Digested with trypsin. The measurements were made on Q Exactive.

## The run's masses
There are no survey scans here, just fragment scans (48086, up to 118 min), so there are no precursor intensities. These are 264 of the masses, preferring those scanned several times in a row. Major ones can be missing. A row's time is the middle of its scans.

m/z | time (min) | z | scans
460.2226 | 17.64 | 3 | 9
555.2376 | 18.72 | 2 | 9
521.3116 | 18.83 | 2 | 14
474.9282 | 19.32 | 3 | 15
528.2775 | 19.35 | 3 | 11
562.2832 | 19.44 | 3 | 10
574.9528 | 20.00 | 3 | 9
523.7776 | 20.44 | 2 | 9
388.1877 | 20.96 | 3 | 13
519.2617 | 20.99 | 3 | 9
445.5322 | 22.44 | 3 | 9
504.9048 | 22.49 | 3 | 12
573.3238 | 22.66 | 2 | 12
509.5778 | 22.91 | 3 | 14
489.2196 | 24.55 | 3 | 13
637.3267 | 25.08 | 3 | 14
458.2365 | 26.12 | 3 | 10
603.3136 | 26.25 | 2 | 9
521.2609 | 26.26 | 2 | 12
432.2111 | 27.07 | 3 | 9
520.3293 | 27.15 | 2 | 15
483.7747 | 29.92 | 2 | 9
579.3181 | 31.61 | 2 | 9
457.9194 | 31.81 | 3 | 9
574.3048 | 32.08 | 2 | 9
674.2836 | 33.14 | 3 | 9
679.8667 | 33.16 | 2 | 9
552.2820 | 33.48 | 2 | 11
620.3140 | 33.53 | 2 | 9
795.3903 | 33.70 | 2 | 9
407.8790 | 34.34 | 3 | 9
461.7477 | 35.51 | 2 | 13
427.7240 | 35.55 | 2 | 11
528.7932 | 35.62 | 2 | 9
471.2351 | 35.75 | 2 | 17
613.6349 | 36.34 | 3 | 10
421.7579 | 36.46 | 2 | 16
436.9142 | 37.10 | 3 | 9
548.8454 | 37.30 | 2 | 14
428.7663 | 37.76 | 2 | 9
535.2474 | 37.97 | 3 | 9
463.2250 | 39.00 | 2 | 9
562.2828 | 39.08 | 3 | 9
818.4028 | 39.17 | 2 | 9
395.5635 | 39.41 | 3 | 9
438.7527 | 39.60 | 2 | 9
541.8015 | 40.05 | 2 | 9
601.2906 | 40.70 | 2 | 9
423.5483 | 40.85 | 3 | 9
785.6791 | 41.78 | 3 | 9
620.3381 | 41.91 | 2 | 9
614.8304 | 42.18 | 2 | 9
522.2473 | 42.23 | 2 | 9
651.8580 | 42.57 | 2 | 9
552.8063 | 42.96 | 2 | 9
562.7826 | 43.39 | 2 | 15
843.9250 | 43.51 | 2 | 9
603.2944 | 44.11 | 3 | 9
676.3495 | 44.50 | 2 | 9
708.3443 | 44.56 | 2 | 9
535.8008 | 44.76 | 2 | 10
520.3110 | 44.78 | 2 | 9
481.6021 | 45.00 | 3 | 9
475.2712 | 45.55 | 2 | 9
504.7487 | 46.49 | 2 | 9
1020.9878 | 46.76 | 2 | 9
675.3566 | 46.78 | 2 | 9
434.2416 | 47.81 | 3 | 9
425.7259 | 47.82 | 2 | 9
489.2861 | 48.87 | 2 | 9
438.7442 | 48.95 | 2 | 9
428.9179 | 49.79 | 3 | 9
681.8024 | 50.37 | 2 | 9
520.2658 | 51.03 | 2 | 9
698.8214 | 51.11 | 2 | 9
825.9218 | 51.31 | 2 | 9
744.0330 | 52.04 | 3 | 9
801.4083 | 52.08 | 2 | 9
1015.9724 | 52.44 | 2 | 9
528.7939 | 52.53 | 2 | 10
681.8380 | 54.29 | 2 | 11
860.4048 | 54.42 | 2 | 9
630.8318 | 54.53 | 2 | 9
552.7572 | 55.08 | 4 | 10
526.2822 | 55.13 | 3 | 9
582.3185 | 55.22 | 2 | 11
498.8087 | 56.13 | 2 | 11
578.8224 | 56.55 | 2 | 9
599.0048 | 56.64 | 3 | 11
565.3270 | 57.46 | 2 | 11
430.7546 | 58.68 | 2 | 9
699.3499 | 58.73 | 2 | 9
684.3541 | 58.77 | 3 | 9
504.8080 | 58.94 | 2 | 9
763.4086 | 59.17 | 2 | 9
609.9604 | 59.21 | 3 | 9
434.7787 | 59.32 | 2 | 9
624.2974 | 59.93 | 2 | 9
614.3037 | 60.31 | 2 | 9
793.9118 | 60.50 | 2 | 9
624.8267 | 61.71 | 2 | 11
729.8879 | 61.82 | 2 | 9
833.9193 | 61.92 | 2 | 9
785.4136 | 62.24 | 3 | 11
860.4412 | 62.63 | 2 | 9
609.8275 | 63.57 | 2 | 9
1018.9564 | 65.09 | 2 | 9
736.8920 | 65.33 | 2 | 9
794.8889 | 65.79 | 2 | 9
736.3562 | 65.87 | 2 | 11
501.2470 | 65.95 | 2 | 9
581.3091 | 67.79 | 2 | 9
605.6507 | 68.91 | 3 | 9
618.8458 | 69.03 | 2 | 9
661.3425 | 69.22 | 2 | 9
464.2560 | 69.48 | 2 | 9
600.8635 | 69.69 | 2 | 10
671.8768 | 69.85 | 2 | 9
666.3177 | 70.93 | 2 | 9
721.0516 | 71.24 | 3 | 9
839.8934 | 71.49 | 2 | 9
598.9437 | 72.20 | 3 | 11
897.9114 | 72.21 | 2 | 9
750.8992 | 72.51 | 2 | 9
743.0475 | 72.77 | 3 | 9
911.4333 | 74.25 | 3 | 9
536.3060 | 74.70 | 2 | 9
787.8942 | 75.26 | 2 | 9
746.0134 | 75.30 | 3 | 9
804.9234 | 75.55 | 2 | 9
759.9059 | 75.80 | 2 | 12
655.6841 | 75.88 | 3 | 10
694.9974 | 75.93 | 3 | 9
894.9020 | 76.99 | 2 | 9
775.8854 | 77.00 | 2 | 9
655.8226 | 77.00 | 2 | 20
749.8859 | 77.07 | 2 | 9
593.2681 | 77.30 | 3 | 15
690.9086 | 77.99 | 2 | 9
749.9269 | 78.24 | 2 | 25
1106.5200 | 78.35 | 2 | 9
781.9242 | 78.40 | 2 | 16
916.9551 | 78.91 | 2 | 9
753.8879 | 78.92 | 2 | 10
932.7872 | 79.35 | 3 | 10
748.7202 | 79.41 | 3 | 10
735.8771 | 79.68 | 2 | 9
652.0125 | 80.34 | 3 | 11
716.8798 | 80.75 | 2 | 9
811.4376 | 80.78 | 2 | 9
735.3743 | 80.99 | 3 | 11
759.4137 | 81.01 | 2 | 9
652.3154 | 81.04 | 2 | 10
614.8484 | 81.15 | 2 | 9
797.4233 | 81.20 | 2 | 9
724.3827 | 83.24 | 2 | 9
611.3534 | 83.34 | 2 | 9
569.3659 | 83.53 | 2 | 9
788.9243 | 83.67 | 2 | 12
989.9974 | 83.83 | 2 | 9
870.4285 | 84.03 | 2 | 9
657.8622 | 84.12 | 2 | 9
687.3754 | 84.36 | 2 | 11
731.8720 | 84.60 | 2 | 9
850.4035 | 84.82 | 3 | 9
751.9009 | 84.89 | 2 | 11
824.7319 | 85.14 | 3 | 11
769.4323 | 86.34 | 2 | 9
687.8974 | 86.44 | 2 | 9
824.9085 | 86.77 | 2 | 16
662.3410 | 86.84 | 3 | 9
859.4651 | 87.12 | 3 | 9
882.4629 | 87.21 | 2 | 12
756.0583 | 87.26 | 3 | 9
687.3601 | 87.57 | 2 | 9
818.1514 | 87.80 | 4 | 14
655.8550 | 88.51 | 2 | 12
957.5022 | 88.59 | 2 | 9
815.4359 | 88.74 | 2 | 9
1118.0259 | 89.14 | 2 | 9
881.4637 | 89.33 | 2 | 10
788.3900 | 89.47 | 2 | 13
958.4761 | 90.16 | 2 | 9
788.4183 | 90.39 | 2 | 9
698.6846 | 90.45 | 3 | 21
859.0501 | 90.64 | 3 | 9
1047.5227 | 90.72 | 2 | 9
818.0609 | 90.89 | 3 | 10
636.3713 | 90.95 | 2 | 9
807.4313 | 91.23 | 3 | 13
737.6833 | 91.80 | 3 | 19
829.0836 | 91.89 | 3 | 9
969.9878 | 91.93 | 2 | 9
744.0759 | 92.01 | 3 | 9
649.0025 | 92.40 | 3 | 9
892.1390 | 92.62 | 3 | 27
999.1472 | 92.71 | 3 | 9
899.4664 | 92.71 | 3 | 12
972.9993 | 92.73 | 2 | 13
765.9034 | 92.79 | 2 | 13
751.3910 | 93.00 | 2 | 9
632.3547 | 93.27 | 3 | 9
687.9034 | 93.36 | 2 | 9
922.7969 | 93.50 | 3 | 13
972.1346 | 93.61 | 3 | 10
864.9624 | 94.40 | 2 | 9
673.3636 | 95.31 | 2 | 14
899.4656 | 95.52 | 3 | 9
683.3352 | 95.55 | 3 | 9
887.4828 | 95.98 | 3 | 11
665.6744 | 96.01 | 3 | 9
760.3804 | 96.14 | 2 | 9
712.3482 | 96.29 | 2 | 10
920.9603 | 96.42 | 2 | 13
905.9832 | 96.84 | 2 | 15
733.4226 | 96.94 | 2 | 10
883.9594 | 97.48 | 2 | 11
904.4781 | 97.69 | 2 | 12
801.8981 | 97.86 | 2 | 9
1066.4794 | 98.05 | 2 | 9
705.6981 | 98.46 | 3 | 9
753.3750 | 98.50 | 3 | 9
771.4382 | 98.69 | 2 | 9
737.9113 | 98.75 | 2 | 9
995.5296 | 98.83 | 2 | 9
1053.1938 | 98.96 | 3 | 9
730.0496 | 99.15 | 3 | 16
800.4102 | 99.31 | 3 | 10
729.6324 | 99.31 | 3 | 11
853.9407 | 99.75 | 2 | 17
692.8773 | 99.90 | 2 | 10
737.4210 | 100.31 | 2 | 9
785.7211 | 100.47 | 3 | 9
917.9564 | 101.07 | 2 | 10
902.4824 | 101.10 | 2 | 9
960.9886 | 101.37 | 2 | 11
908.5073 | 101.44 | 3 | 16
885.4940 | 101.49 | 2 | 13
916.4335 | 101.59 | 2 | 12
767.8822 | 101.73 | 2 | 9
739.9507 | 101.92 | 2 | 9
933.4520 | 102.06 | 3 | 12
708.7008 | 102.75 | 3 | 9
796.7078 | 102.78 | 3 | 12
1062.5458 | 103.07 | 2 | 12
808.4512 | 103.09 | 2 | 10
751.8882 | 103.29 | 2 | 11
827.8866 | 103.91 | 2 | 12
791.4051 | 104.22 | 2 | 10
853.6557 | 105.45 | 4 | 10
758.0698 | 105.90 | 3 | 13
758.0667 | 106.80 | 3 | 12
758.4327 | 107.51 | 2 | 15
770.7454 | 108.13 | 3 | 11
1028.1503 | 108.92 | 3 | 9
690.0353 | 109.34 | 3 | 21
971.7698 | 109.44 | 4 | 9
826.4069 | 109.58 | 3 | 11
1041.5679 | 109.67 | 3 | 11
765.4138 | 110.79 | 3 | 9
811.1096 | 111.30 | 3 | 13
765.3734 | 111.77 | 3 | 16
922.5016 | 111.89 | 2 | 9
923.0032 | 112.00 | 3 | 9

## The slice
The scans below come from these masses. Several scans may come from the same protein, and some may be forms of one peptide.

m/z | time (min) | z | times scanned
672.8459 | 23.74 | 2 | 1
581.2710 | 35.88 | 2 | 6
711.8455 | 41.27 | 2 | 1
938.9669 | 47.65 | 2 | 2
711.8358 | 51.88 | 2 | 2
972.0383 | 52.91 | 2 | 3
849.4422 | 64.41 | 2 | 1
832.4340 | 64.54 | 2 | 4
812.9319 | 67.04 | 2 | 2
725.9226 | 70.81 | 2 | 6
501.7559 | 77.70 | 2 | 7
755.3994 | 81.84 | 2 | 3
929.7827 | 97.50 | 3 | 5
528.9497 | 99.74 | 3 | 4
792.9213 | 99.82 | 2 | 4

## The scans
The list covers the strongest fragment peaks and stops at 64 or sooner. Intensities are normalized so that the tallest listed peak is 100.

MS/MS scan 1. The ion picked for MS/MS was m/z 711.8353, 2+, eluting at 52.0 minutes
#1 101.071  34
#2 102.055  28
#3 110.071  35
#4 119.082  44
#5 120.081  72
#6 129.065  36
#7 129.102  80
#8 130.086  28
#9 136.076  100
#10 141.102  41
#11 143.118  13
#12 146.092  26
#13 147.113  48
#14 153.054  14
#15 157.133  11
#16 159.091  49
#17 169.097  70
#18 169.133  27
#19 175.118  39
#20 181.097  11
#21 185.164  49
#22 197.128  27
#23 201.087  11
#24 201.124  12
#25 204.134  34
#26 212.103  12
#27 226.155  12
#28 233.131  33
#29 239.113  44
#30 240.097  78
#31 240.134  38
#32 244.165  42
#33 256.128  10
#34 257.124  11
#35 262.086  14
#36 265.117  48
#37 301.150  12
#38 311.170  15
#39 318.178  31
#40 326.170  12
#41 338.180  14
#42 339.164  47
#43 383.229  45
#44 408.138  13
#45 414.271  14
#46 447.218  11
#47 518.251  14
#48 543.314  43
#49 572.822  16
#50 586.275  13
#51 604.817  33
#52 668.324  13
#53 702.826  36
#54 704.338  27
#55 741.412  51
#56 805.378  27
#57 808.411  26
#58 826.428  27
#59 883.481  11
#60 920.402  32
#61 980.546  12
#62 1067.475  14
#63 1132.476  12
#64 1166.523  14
Peptide: QQVFDAWSEQGK
Conf.: 99%
Labelled peaks: 129.102 y1-H2O | 240.097 b2-NH3 | 120.081 imm. F | 159.091 imm. W | 147.113 y1 | 339.164 b3-NH3 | 239.113 b2-H2O | 702.826 parent-H2O²⁺ | 101.071 a1 | 204.134 y2 | 920.402 y8 | 130.086 y1-NH3 | 102.055 imm. E | 805.378 y7 | 1067.475 y9 | 338.180 b3-H2O | 257.124 b2

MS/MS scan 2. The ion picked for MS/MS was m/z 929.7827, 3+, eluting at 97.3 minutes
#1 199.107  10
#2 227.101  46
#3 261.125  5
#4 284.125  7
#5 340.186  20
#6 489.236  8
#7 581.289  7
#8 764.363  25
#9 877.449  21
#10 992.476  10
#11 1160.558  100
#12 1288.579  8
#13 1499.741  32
Peptide: FSQQQGGNVDNLPELPADLFQENAR
Conf.: 90%
Labelled peaks: 1160.558 y10 | 227.101 PE internal | 1499.741 y13 | 764.363 y6 | 877.449 y7 | 340.186 LPE internal | 199.107 PE-CO internal | 992.476 y8 | 1288.579 b12 | 489.236 y4

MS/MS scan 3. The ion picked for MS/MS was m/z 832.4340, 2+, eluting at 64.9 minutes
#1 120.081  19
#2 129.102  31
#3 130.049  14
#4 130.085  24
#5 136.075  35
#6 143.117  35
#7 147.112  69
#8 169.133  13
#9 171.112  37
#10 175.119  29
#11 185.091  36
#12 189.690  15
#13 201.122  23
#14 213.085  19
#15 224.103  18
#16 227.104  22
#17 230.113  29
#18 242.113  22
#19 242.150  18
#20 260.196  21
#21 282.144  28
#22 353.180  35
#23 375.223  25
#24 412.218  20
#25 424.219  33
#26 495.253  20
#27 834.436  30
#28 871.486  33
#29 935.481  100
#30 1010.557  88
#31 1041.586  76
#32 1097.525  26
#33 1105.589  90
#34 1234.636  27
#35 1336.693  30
Peptide: VAGTTEGITALQM[Oxidation]DIK
Conf.: 99%
Labelled peaks: 935.481 y8 | 1105.589 y10 | 1041.586 y10-CH4SO | 147.112 y1 | 171.112 b2 | 143.117 a2 | 871.486 y8-CH4SO | 129.102 y1-H2O | 834.436 y7 | 230.113 AGT internal | 1234.636 y11 | 375.223 y3 | 130.085 y1-NH3 | 260.196 y2 | 412.218 b5-H2O | 242.150 LQ internal

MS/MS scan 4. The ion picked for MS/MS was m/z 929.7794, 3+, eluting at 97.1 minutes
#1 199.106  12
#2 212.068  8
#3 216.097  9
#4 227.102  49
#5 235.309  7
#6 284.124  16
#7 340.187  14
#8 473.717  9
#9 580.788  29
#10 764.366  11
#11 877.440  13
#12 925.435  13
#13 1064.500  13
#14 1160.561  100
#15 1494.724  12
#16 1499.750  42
The same precursor as scan 2 and at about the same time. The peaks in common include scan 2's y6, y7, y10 and y13.
Peptide: FSQQQGGNVDNLPELPADLFQENAR
Conf.: 60%
Labelled peaks: 1160.561 y10 | 227.102 PE internal | 1499.750 y13 | 580.788 y10²⁺ | 284.124 PAD internal | 340.187 LPE internal | 877.440 y7 | 199.106 PE-CO internal | 764.366 y6 | 216.097 SQ internal

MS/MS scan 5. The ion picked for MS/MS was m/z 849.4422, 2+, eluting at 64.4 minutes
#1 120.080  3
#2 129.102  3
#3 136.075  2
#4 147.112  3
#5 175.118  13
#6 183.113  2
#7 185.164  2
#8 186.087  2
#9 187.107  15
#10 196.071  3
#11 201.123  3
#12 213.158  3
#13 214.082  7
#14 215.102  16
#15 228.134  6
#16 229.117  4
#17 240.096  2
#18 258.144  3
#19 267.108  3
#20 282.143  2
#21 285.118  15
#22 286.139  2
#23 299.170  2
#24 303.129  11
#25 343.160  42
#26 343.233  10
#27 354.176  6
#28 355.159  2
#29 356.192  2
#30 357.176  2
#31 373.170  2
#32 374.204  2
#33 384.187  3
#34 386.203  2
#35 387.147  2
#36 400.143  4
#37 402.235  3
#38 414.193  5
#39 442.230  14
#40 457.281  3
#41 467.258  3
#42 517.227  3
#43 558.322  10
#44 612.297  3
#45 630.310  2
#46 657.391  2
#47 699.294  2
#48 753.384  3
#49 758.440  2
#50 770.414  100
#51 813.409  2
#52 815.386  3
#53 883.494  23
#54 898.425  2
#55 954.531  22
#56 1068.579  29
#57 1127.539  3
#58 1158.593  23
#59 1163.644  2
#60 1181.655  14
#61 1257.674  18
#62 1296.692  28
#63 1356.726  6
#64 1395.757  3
Peptide: GSSAVDLNAIPANAIER
Conf.: 99%
Labelled peaks: 770.414 y7 | 1068.579 y10 | 1296.692 y12 | 883.494 y8 | 954.531 y9 | 285.118 b4-H2O | 1181.655 y11 | 175.118 y1 | 303.129 b4 | 214.082 b3-H2O | 228.134 LN internal | 354.176 PANA internal | 229.117 DL internal | 517.227 b6 | 815.386 b9 | 753.384 y7-NH3 | 384.187 b5-H2O | 467.258 PANAI internal | 612.297 b7-H2O | 258.144 SAV internal | 1395.757 y13 | 201.123 DL-CO internal | 1163.644 y11-H2O | 299.170 LNA internal | 186.087 NA internal | 286.139 AVD internal | 373.170 SAVD internal | 630.310 b7
Looks chimeric with: DVQVVGDDLTVTNPVK, charge 2, m/z 849.95; its peaks: 147.112 y1 | 215.102 b2 | 343.160 b3 | 343.233 y3 | 442.230 b4 | 558.322 y5 | 657.391 y6 | 758.440 y7 | 1158.593 y11 | 1257.674 y12 | 1356.726 y13

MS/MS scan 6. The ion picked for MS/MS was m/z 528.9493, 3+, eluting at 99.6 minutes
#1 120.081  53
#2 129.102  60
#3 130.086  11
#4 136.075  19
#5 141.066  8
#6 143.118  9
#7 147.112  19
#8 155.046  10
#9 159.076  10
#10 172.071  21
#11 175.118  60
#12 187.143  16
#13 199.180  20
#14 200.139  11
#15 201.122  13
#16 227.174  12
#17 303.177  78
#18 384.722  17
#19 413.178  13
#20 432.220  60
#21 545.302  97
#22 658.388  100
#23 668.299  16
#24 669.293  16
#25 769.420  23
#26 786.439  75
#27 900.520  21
Peptide: GNTGENLLQLLEQR
Conf.: 99%
Labelled peaks: 658.388 y5 | 545.302 y4 | 303.177 y2 | 786.439 y6 | 432.220 y3 | 175.118 y1 | 769.420 y6-NH3 | 172.071 b2 | 199.180 LL-CO internal | 384.722 y6-H2O²⁺ | 668.299 b7-H2O | 227.174 LL internal | 155.046 b2-NH3 | 159.076 TG internal | 141.066 TG-H2O internal

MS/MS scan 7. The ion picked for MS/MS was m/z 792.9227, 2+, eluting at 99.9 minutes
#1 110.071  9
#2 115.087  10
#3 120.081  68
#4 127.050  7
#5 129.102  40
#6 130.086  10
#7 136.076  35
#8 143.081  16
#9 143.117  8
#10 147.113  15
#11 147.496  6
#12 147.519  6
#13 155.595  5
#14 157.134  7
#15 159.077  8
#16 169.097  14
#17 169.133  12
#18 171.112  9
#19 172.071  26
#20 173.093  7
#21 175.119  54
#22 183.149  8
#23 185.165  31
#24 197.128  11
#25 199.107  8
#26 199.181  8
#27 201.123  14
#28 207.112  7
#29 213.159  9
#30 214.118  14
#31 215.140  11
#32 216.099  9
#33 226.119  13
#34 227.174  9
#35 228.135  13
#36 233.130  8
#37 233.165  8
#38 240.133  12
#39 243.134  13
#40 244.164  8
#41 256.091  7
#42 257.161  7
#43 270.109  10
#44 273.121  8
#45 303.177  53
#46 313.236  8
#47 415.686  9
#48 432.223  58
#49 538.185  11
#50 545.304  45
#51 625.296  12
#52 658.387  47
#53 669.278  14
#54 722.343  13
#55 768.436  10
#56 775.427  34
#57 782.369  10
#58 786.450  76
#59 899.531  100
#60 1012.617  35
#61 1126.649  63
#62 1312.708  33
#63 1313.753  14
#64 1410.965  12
The same neutral mass as scan 6, in a different charge state and at about the same time. Recurring here: that scan's b2, y1, y2, y3, y4, y5 and y6.
Peptide: GNTGENLLQLLEQR
Conf.: 99%
Labelled peaks: 899.531 y7 | 786.450 y6 | 1126.649 y9 | 432.223 y3 | 175.119 y1 | 303.177 y2 | 658.387 y5 | 545.304 y4 | 1012.617 y8 | 1312.708 y11 | 172.071 b2 | 669.278 b7-NH3 | 228.135 NL internal | 243.134 LE internal | 215.140 LE-CO internal | 768.436 y6-H2O | 782.369 b8-NH3 | 227.174 LL internal | 216.099 NT internal | 273.121 b3 | 199.181 LL-CO internal | 159.077 TG internal | 256.091 b3-NH3

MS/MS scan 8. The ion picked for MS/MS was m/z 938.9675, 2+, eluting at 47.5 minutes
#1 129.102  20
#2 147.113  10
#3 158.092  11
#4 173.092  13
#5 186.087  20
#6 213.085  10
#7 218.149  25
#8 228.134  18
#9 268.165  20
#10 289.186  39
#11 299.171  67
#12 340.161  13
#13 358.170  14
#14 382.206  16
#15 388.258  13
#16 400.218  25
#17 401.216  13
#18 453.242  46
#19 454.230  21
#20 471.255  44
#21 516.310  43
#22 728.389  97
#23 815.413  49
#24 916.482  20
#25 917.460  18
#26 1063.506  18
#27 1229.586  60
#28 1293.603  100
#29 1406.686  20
Peptide: ATINALTEM[Oxidation]TSPDQVAAK
Conf.: 99%
Labelled peaks: 1293.603 y12 | 728.389 y7 | 299.171 INA internal | 1229.586 b12-NH3 | 815.413 y8 | 453.242 b5-H2O | 471.255 b5 | 516.310 y5 | 289.186 y3 | 400.218 b4 | 218.149 y2 | 454.230 b5-NH3 | 1406.686 y13 | 186.087 NA internal | 268.165 b3-H2O | 129.102 y1-H2O | 916.482 y9 | 1063.506 y10 | 228.134 IN internal | 382.206 b4-H2O | 388.258 y4 | 173.092 b2 | 158.092 NA-CO internal | 213.085 PD internal | 147.113 y1

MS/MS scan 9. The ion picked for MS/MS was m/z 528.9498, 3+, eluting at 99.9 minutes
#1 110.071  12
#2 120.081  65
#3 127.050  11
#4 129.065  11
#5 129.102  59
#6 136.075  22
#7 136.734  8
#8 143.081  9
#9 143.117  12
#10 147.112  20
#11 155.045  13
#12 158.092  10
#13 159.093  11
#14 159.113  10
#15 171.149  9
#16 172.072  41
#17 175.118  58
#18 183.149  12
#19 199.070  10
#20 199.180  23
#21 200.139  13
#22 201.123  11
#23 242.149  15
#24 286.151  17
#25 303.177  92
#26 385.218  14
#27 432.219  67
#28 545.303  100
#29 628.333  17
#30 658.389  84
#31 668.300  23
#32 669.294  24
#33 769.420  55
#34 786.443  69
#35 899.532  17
The same precursor as scan 6 and at about the same time. Shared peaks include that scan's b2, y1, y2, y3, y4, y5 and y6.
Peptide: GNTGENLLQLLEQR
Conf.: 99%
Labelled peaks: 545.303 y4 | 303.177 y2 | 658.389 y5 | 786.443 y6 | 432.219 y3 | 175.118 y1 | 769.420 y6-NH3 | 172.072 b2 | 668.300 b7-H2O | 899.532 y7 | 286.151 y2-NH3 | 242.149 LQ internal | 385.218 y6-NH3²⁺ | 155.045 b2-NH3 | 158.092 y1-NH3

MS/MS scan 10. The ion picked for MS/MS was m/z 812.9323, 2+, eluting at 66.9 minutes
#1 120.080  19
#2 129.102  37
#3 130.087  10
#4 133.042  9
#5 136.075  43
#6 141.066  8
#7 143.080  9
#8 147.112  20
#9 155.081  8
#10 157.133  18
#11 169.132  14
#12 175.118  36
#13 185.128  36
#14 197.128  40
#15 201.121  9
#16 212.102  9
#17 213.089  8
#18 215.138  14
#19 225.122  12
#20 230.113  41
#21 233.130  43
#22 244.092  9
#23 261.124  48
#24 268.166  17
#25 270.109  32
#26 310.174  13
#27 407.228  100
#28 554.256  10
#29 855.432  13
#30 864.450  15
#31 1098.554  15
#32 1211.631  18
Peptide: ALTQLYATNEIPYK
Conf.: 99%
Labelled peaks: 407.228 y3 | 261.124 PY internal | 233.130 PY-CO internal | 136.075 imm. Y | 230.113 TQ internal | 197.128 LT-H2O internal | 129.102 y1-H2O | 185.128 b2 | 147.112 y1 | 1211.631 y10 | 157.133 a2 | 268.166 b3-H2O | 864.450 y7 | 1098.554 y9 | 215.138 LT internal | 310.174 y2 | 130.087 y1-NH3 | 212.102 TQ-H2O internal | 244.092 NE internal

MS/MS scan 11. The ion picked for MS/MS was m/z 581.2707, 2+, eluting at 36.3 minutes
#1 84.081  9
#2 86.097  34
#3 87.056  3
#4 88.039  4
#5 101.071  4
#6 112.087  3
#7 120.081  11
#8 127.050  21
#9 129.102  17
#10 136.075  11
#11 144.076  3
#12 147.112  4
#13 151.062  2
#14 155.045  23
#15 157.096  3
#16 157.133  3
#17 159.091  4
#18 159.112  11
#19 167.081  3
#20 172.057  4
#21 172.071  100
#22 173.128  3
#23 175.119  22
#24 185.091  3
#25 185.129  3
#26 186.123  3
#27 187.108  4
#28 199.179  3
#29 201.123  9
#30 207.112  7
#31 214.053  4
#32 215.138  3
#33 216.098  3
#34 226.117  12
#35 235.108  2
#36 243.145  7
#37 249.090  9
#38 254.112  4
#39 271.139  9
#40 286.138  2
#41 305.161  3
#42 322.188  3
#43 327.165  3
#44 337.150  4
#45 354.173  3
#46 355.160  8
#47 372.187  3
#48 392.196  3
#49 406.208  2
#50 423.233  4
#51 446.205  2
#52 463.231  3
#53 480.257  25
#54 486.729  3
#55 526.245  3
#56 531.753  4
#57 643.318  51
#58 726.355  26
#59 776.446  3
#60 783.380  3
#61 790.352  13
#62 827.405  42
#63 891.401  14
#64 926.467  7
Peptide: GNVTMYASYR
Conf.: 90%
Labelled peaks: 172.071 b2 | 155.045 b2-NH3 | 175.119 y1 | 891.401 y7 | 790.352 y6 | 136.075 imm. Y | 271.139 b3 | 355.160 b4-NH3 | 243.145 a3 | 254.112 b3-NH3 | 112.087 imm. R-NH3 | 354.173 b4-H2O | 144.076 a2 | 87.056 imm. N | 486.729 y8-H2O²⁺ | 372.187 b4 | 446.205 y7²⁺

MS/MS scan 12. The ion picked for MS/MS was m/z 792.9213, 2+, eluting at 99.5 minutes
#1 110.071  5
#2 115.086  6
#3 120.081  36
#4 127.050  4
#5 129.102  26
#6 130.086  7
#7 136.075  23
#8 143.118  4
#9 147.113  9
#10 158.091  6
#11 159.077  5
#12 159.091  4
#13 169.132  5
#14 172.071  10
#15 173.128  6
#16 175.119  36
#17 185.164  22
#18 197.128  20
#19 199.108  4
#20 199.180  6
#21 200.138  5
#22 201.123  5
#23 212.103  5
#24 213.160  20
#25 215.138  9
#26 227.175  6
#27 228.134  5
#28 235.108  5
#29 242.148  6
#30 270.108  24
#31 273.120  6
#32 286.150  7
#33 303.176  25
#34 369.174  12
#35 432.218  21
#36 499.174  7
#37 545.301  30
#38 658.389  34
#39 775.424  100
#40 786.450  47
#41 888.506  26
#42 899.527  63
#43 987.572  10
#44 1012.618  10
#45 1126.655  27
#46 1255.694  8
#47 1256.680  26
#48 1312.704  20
Same neutral mass as scan 9, at another charge and at about the same time. The peaks in common include scan 9's b2, y1, y2, y3, y4, y5, y6 and y7.
Peptide: GNTGENLLQLLEQR
Conf.: 99%
Labelled peaks: 899.527 y7 | 786.450 y6 | 175.119 y1 | 658.389 y5 | 545.301 y4 | 1126.655 y9 | 303.176 y2 | 432.218 y3 | 1312.704 y11 | 172.071 b2 | 1012.618 y8 | 1255.694 y10 | 286.150 y2-NH3 | 227.175 LL internal | 242.148 LQ internal | 158.091 y1-NH3 | 273.120 b3 | 199.180 LL-CO internal | 200.138 NL-CO internal | 228.134 NL internal | 159.077 TG internal

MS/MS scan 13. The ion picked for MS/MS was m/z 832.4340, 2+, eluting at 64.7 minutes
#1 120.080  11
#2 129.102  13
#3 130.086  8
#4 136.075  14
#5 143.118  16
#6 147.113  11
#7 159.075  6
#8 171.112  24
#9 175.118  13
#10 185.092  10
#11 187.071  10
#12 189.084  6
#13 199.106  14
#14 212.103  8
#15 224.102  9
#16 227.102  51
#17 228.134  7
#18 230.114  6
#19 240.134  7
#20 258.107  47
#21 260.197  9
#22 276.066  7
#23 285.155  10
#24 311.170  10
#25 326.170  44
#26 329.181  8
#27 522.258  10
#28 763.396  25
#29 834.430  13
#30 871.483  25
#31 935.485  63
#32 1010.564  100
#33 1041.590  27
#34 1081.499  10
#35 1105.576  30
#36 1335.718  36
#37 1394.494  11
Same precursor as scan 3 and at about the same time. Shared peaks include that scan's b2, y1, y2, y7 and y8.
Peptide: VAGTTEGITALQM[Oxidation]DIK
Conf.: 99%
Labelled peaks: 935.485 y8 | 1041.590 y10-CH4SO | 871.483 y8-CH4SO | 763.396 y6 | 171.112 b2 | 143.118 a2 | 129.102 y1-H2O | 834.430 y7 | 147.113 y1 | 311.170 b4-H2O | 522.258 y4 | 260.197 y2 | 329.181 b4 | 130.086 y1-NH3 | 212.103 AGT-H2O internal | 228.134 b3 | 230.114 AGT internal

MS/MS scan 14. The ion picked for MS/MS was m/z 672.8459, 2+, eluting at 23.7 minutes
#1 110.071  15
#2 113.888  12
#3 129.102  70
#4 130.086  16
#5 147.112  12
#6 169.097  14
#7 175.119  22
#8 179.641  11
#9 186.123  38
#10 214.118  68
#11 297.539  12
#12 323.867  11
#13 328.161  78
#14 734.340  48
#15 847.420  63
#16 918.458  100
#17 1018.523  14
Peptide: VNNVAIAQGSSER
Conf.: 99%
Labelled peaks: 918.458 y9 | 328.161 b3 | 214.118 b2 | 847.420 y8 | 734.340 y7 | 186.123 a2 | 175.119 y1

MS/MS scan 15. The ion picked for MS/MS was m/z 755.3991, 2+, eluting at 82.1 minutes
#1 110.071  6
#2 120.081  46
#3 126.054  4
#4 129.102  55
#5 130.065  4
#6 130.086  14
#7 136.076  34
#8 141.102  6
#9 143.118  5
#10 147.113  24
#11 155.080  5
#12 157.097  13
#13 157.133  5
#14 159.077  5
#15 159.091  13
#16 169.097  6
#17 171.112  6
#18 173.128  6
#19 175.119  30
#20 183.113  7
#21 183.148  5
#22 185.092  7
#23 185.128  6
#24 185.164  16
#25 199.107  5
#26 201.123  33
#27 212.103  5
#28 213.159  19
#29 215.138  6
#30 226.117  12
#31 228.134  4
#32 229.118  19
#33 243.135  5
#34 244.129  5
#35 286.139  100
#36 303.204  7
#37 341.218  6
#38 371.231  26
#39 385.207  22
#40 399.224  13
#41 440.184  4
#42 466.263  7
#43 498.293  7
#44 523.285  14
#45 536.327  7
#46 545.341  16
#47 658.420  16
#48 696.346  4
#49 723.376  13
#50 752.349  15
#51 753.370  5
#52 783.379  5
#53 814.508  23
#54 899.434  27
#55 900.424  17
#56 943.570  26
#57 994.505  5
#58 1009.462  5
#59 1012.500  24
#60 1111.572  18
Peptide: IGDIVIFNDGYGVK
Conf.: 99%
Labelled peaks: 286.139 b3 | 129.102 y1-H2O | 120.081 imm. F | 136.076 imm. Y | 201.123 DI-CO internal | 899.434 y8 | 371.231 a4 | 147.113 y1 | 1012.500 y9 | 385.207 GDIV internal | 213.159 IV internal | 229.118 DI internal | 1111.572 y10 | 185.164 IV-CO internal | 752.349 y7 | 523.285 y5 | 130.086 y1-NH3 | 399.224 b4 | 157.097 GV internal | 498.293 b5 | 303.204 y3 | 466.263 y4 | 171.112 b2 | 143.118 a2 | 994.505 y9-H2O

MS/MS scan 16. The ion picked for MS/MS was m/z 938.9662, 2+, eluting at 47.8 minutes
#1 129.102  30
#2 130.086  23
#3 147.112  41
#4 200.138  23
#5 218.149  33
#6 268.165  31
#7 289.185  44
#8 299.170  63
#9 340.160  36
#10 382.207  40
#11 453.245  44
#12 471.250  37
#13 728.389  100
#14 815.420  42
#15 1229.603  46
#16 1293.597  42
The same precursor as scan 8 and at about the same time. Shared peaks include scan 8's b5, y1, y2, y3, y7, y8 and y12.
Peptide: ATINALTEM[Oxidation]TSPDQVAAK
Conf.: 90%
Labelled peaks: 728.389 y7 | 299.170 INA internal | 453.245 b5-H2O | 289.185 y3 | 1293.597 y12 | 815.420 y8 | 147.112 y1 | 382.207 b4-H2O | 471.250 b5 | 218.149 y2 | 268.165 b3-H2O | 129.102 y1-H2O | 200.138 y2-H2O | 130.086 y1-NH3

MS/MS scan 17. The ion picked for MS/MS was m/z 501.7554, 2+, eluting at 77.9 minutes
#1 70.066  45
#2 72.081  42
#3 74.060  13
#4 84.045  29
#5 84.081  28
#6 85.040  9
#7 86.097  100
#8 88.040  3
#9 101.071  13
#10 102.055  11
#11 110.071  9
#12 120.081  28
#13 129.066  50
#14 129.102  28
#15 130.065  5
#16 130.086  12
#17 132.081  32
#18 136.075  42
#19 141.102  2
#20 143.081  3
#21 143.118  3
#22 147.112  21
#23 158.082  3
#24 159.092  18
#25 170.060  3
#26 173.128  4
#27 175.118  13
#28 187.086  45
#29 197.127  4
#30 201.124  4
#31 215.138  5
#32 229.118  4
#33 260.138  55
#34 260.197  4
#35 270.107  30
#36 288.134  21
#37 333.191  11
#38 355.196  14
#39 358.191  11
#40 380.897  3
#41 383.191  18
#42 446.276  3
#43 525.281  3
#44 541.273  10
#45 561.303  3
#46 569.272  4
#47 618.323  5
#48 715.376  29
Peptide: TWPGDLWK
Conf.: 99%
Labelled peaks: 86.097 imm. L/I | 260.138 a2 | 70.066 imm. P | 270.107 PGD internal | 715.376 y6 | 84.081 imm. K-NH3 | 129.102 y1-H2O | 288.134 b2 | 147.112 y1 | 383.191 PGDL internal | 159.092 imm. W | 74.060 a1 | 130.086 y1-NH3 | 333.191 y2 | 358.191 y6²⁺ | 618.323 y5 | 201.124 DL-CO internal | 229.118 DL internal | 569.272 PGDLW internal | 88.040 imm. D | 561.303 y4 | 446.276 y3

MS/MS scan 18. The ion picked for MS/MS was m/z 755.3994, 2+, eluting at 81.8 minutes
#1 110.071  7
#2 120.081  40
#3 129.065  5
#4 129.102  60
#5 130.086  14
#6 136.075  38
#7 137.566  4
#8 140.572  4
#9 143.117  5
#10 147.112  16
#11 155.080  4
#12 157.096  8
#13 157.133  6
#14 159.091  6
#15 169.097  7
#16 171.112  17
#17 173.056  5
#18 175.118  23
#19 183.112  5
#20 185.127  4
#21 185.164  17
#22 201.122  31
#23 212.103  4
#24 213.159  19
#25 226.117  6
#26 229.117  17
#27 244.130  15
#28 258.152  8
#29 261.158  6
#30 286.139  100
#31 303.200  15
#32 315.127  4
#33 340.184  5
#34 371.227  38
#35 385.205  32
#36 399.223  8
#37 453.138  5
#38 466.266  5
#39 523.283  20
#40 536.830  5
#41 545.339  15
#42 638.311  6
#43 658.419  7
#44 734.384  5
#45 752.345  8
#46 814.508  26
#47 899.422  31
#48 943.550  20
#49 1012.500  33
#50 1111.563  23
Same precursor as scan 15 and at about the same time. The peaks in common include that scan's y1, y3, y4, y5, y7, y8, y9 and y10.
Peptide: IGDIVIFNDGYGVK
Conf.: 99%
Labelled peaks: 286.139 b3 | 129.102 y1-H2O | 120.081 imm. F | 371.227 a4 | 136.075 imm. Y | 1012.500 y9 | 385.205 GDIV internal | 201.122 DI-CO internal | 899.422 y8 | 1111.563 y10 | 523.283 y5 | 213.159 IV internal | 171.112 b2 | 229.117 DI internal | 185.164 IV-CO internal | 147.112 y1 | 303.200 y3 | 130.086 y1-NH3 | 399.223 b4 | 752.345 y7 | 157.096 GV internal | 638.311 y6 | 261.158 IF internal | 173.056 GD internal | 143.117 a2 | 466.266 y4

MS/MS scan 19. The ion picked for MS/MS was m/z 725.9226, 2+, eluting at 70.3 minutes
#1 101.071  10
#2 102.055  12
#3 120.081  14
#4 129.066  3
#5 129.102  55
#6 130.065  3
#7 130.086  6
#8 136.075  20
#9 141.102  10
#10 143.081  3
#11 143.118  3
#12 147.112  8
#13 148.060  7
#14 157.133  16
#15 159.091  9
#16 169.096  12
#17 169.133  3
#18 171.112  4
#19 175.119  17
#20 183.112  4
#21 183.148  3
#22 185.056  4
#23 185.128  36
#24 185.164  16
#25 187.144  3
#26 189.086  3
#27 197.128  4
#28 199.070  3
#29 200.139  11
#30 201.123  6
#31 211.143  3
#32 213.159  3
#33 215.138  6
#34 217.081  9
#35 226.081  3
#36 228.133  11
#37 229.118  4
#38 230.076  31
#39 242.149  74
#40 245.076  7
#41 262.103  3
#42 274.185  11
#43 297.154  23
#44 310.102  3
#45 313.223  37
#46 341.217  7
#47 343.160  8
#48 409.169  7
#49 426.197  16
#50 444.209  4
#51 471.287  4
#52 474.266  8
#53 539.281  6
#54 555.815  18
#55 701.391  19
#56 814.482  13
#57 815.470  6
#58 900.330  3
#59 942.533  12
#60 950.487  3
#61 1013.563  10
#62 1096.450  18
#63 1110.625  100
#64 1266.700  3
Peptide: LAGVPAQINIAEVR
Conf.: 99%
Labelled peaks: 1110.625 y10 | 242.149 b3 | 313.223 a4 | 185.128 b2 | 297.154 PAQ internal | 701.391 y6 | 555.815 y10²⁺ | 175.119 y1 | 157.133 a2 | 814.482 y7 | 169.096 PA internal | 102.055 imm. E | 942.533 y8 | 274.185 y2 | 200.139 IN-CO internal | 228.133 IN internal | 101.071 imm. Q | 141.102 PA-CO internal | 1013.563 y9 | 474.266 y4 | 341.217 b4 | 201.123 EV-CO internal | 197.128 VP internal | 229.118 EV internal | 129.066 AG internal | 169.133 VP-CO internal | 1266.700 y12

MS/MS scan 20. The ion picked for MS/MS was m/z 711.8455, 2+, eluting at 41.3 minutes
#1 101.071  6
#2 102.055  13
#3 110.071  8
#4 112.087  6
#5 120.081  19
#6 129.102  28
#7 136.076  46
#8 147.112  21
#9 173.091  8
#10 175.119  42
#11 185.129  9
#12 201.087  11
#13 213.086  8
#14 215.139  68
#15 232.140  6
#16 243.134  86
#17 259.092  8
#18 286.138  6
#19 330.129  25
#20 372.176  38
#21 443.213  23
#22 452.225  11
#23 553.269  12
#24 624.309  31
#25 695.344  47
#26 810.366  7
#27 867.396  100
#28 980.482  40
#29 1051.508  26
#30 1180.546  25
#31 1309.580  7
Peptide: IEEALGDAATYGGR
Conf.: 99%
Labelled peaks: 867.396 y9 | 243.134 b2 | 215.139 a2 | 695.344 y7 | 136.076 imm. Y | 175.119 y1 | 980.482 y10 | 372.176 b3 | 624.309 y6 | 1051.508 y11 | 330.129 EEA internal | 1180.546 y12 | 443.213 b4 | 102.055 imm. E | 553.269 y5 | 201.087 EA internal | 452.225 y4 | 185.129 AL internal | 173.091 AT internal | 259.092 EE internal | 1309.580 y13 | 810.366 y8 | 286.138 LGD internal | 232.140 y2 | 112.087 imm. R-NH3

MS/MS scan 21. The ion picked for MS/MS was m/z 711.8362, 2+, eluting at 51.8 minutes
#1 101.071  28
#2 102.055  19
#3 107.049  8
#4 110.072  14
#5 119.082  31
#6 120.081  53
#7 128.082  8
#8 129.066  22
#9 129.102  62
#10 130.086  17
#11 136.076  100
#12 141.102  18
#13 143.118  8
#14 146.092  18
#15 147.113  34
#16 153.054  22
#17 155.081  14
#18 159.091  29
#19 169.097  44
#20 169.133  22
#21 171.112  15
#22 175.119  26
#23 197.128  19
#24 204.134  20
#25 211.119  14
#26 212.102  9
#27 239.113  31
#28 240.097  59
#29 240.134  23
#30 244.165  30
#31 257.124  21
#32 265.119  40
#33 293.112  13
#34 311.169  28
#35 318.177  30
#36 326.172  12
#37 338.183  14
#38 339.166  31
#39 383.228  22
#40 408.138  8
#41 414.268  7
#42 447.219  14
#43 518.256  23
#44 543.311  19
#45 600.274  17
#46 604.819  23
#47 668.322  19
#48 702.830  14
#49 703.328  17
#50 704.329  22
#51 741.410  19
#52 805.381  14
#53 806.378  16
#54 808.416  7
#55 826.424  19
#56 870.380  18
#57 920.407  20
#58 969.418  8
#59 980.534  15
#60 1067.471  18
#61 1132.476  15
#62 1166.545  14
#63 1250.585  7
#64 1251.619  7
Same precursor as scan 1 and at about the same time. The peaks in common include scan 1's b2, y1, y2, y7, y8 and y9.
Peptide: QQVFDAWSEQGK
Conf.: 99%
Labelled peaks: 129.102 y1-H2O | 240.097 b2-NH3 | 120.081 imm. F | 147.113 y1 | 339.166 b3-NH3 | 239.113 b2-H2O | 159.091 imm. W | 101.071 a1 | 257.124 b2 | 920.407 y8 | 204.134 y2 | 102.055 imm. E | 1067.471 y9 | 130.086 y1-NH3 | 703.328 parent-NH3²⁺ | 600.274 b5-H2O | 1166.545 y10 | 702.830 parent-H2O²⁺ | 805.381 y7 | 338.183 b3-H2O

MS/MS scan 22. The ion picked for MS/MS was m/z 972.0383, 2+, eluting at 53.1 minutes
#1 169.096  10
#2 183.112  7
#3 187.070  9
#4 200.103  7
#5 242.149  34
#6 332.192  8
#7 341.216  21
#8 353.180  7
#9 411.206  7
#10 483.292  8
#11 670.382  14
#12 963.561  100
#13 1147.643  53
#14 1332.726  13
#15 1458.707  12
Peptide: LQVAAGAANPSPPVGPALGQK
Conf.: 90%
Labelled peaks: 963.561 y10 | 1147.643 y12 | 242.149 b2 | 341.216 b3 | 670.382 y7 | 1332.726 y14 | 169.096 PA internal | 332.192 y3 | 483.292 b5 | 200.103 AAG internal

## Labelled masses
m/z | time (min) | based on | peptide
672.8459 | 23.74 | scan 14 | VNNVAIAQGSSER
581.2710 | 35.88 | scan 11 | GNVTMYASYR
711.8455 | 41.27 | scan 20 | IEEALGDAATYGGR
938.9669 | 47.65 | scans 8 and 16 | ATINALTEM[Oxidation]TSPDQVAAK
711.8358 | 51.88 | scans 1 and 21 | QQVFDAWSEQGK
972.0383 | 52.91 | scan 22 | LQVAAGAANPSPPVGPALGQK
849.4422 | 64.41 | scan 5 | GSSAVDLNAIPANAIER
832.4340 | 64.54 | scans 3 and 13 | VAGTTEGITALQM[Oxidation]DIK
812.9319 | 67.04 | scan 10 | ALTQLYATNEIPYK
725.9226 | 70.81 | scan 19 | LAGVPAQINIAEVR
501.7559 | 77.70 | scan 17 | TWPGDLWK
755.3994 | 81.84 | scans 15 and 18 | IGDIVIFNDGYGVK
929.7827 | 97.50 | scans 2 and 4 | FSQQQGGNVDNLPELPADLFQENAR
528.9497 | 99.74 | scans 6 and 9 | GNTGENLLQLLEQR
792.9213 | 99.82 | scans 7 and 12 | GNTGENLLQLLEQR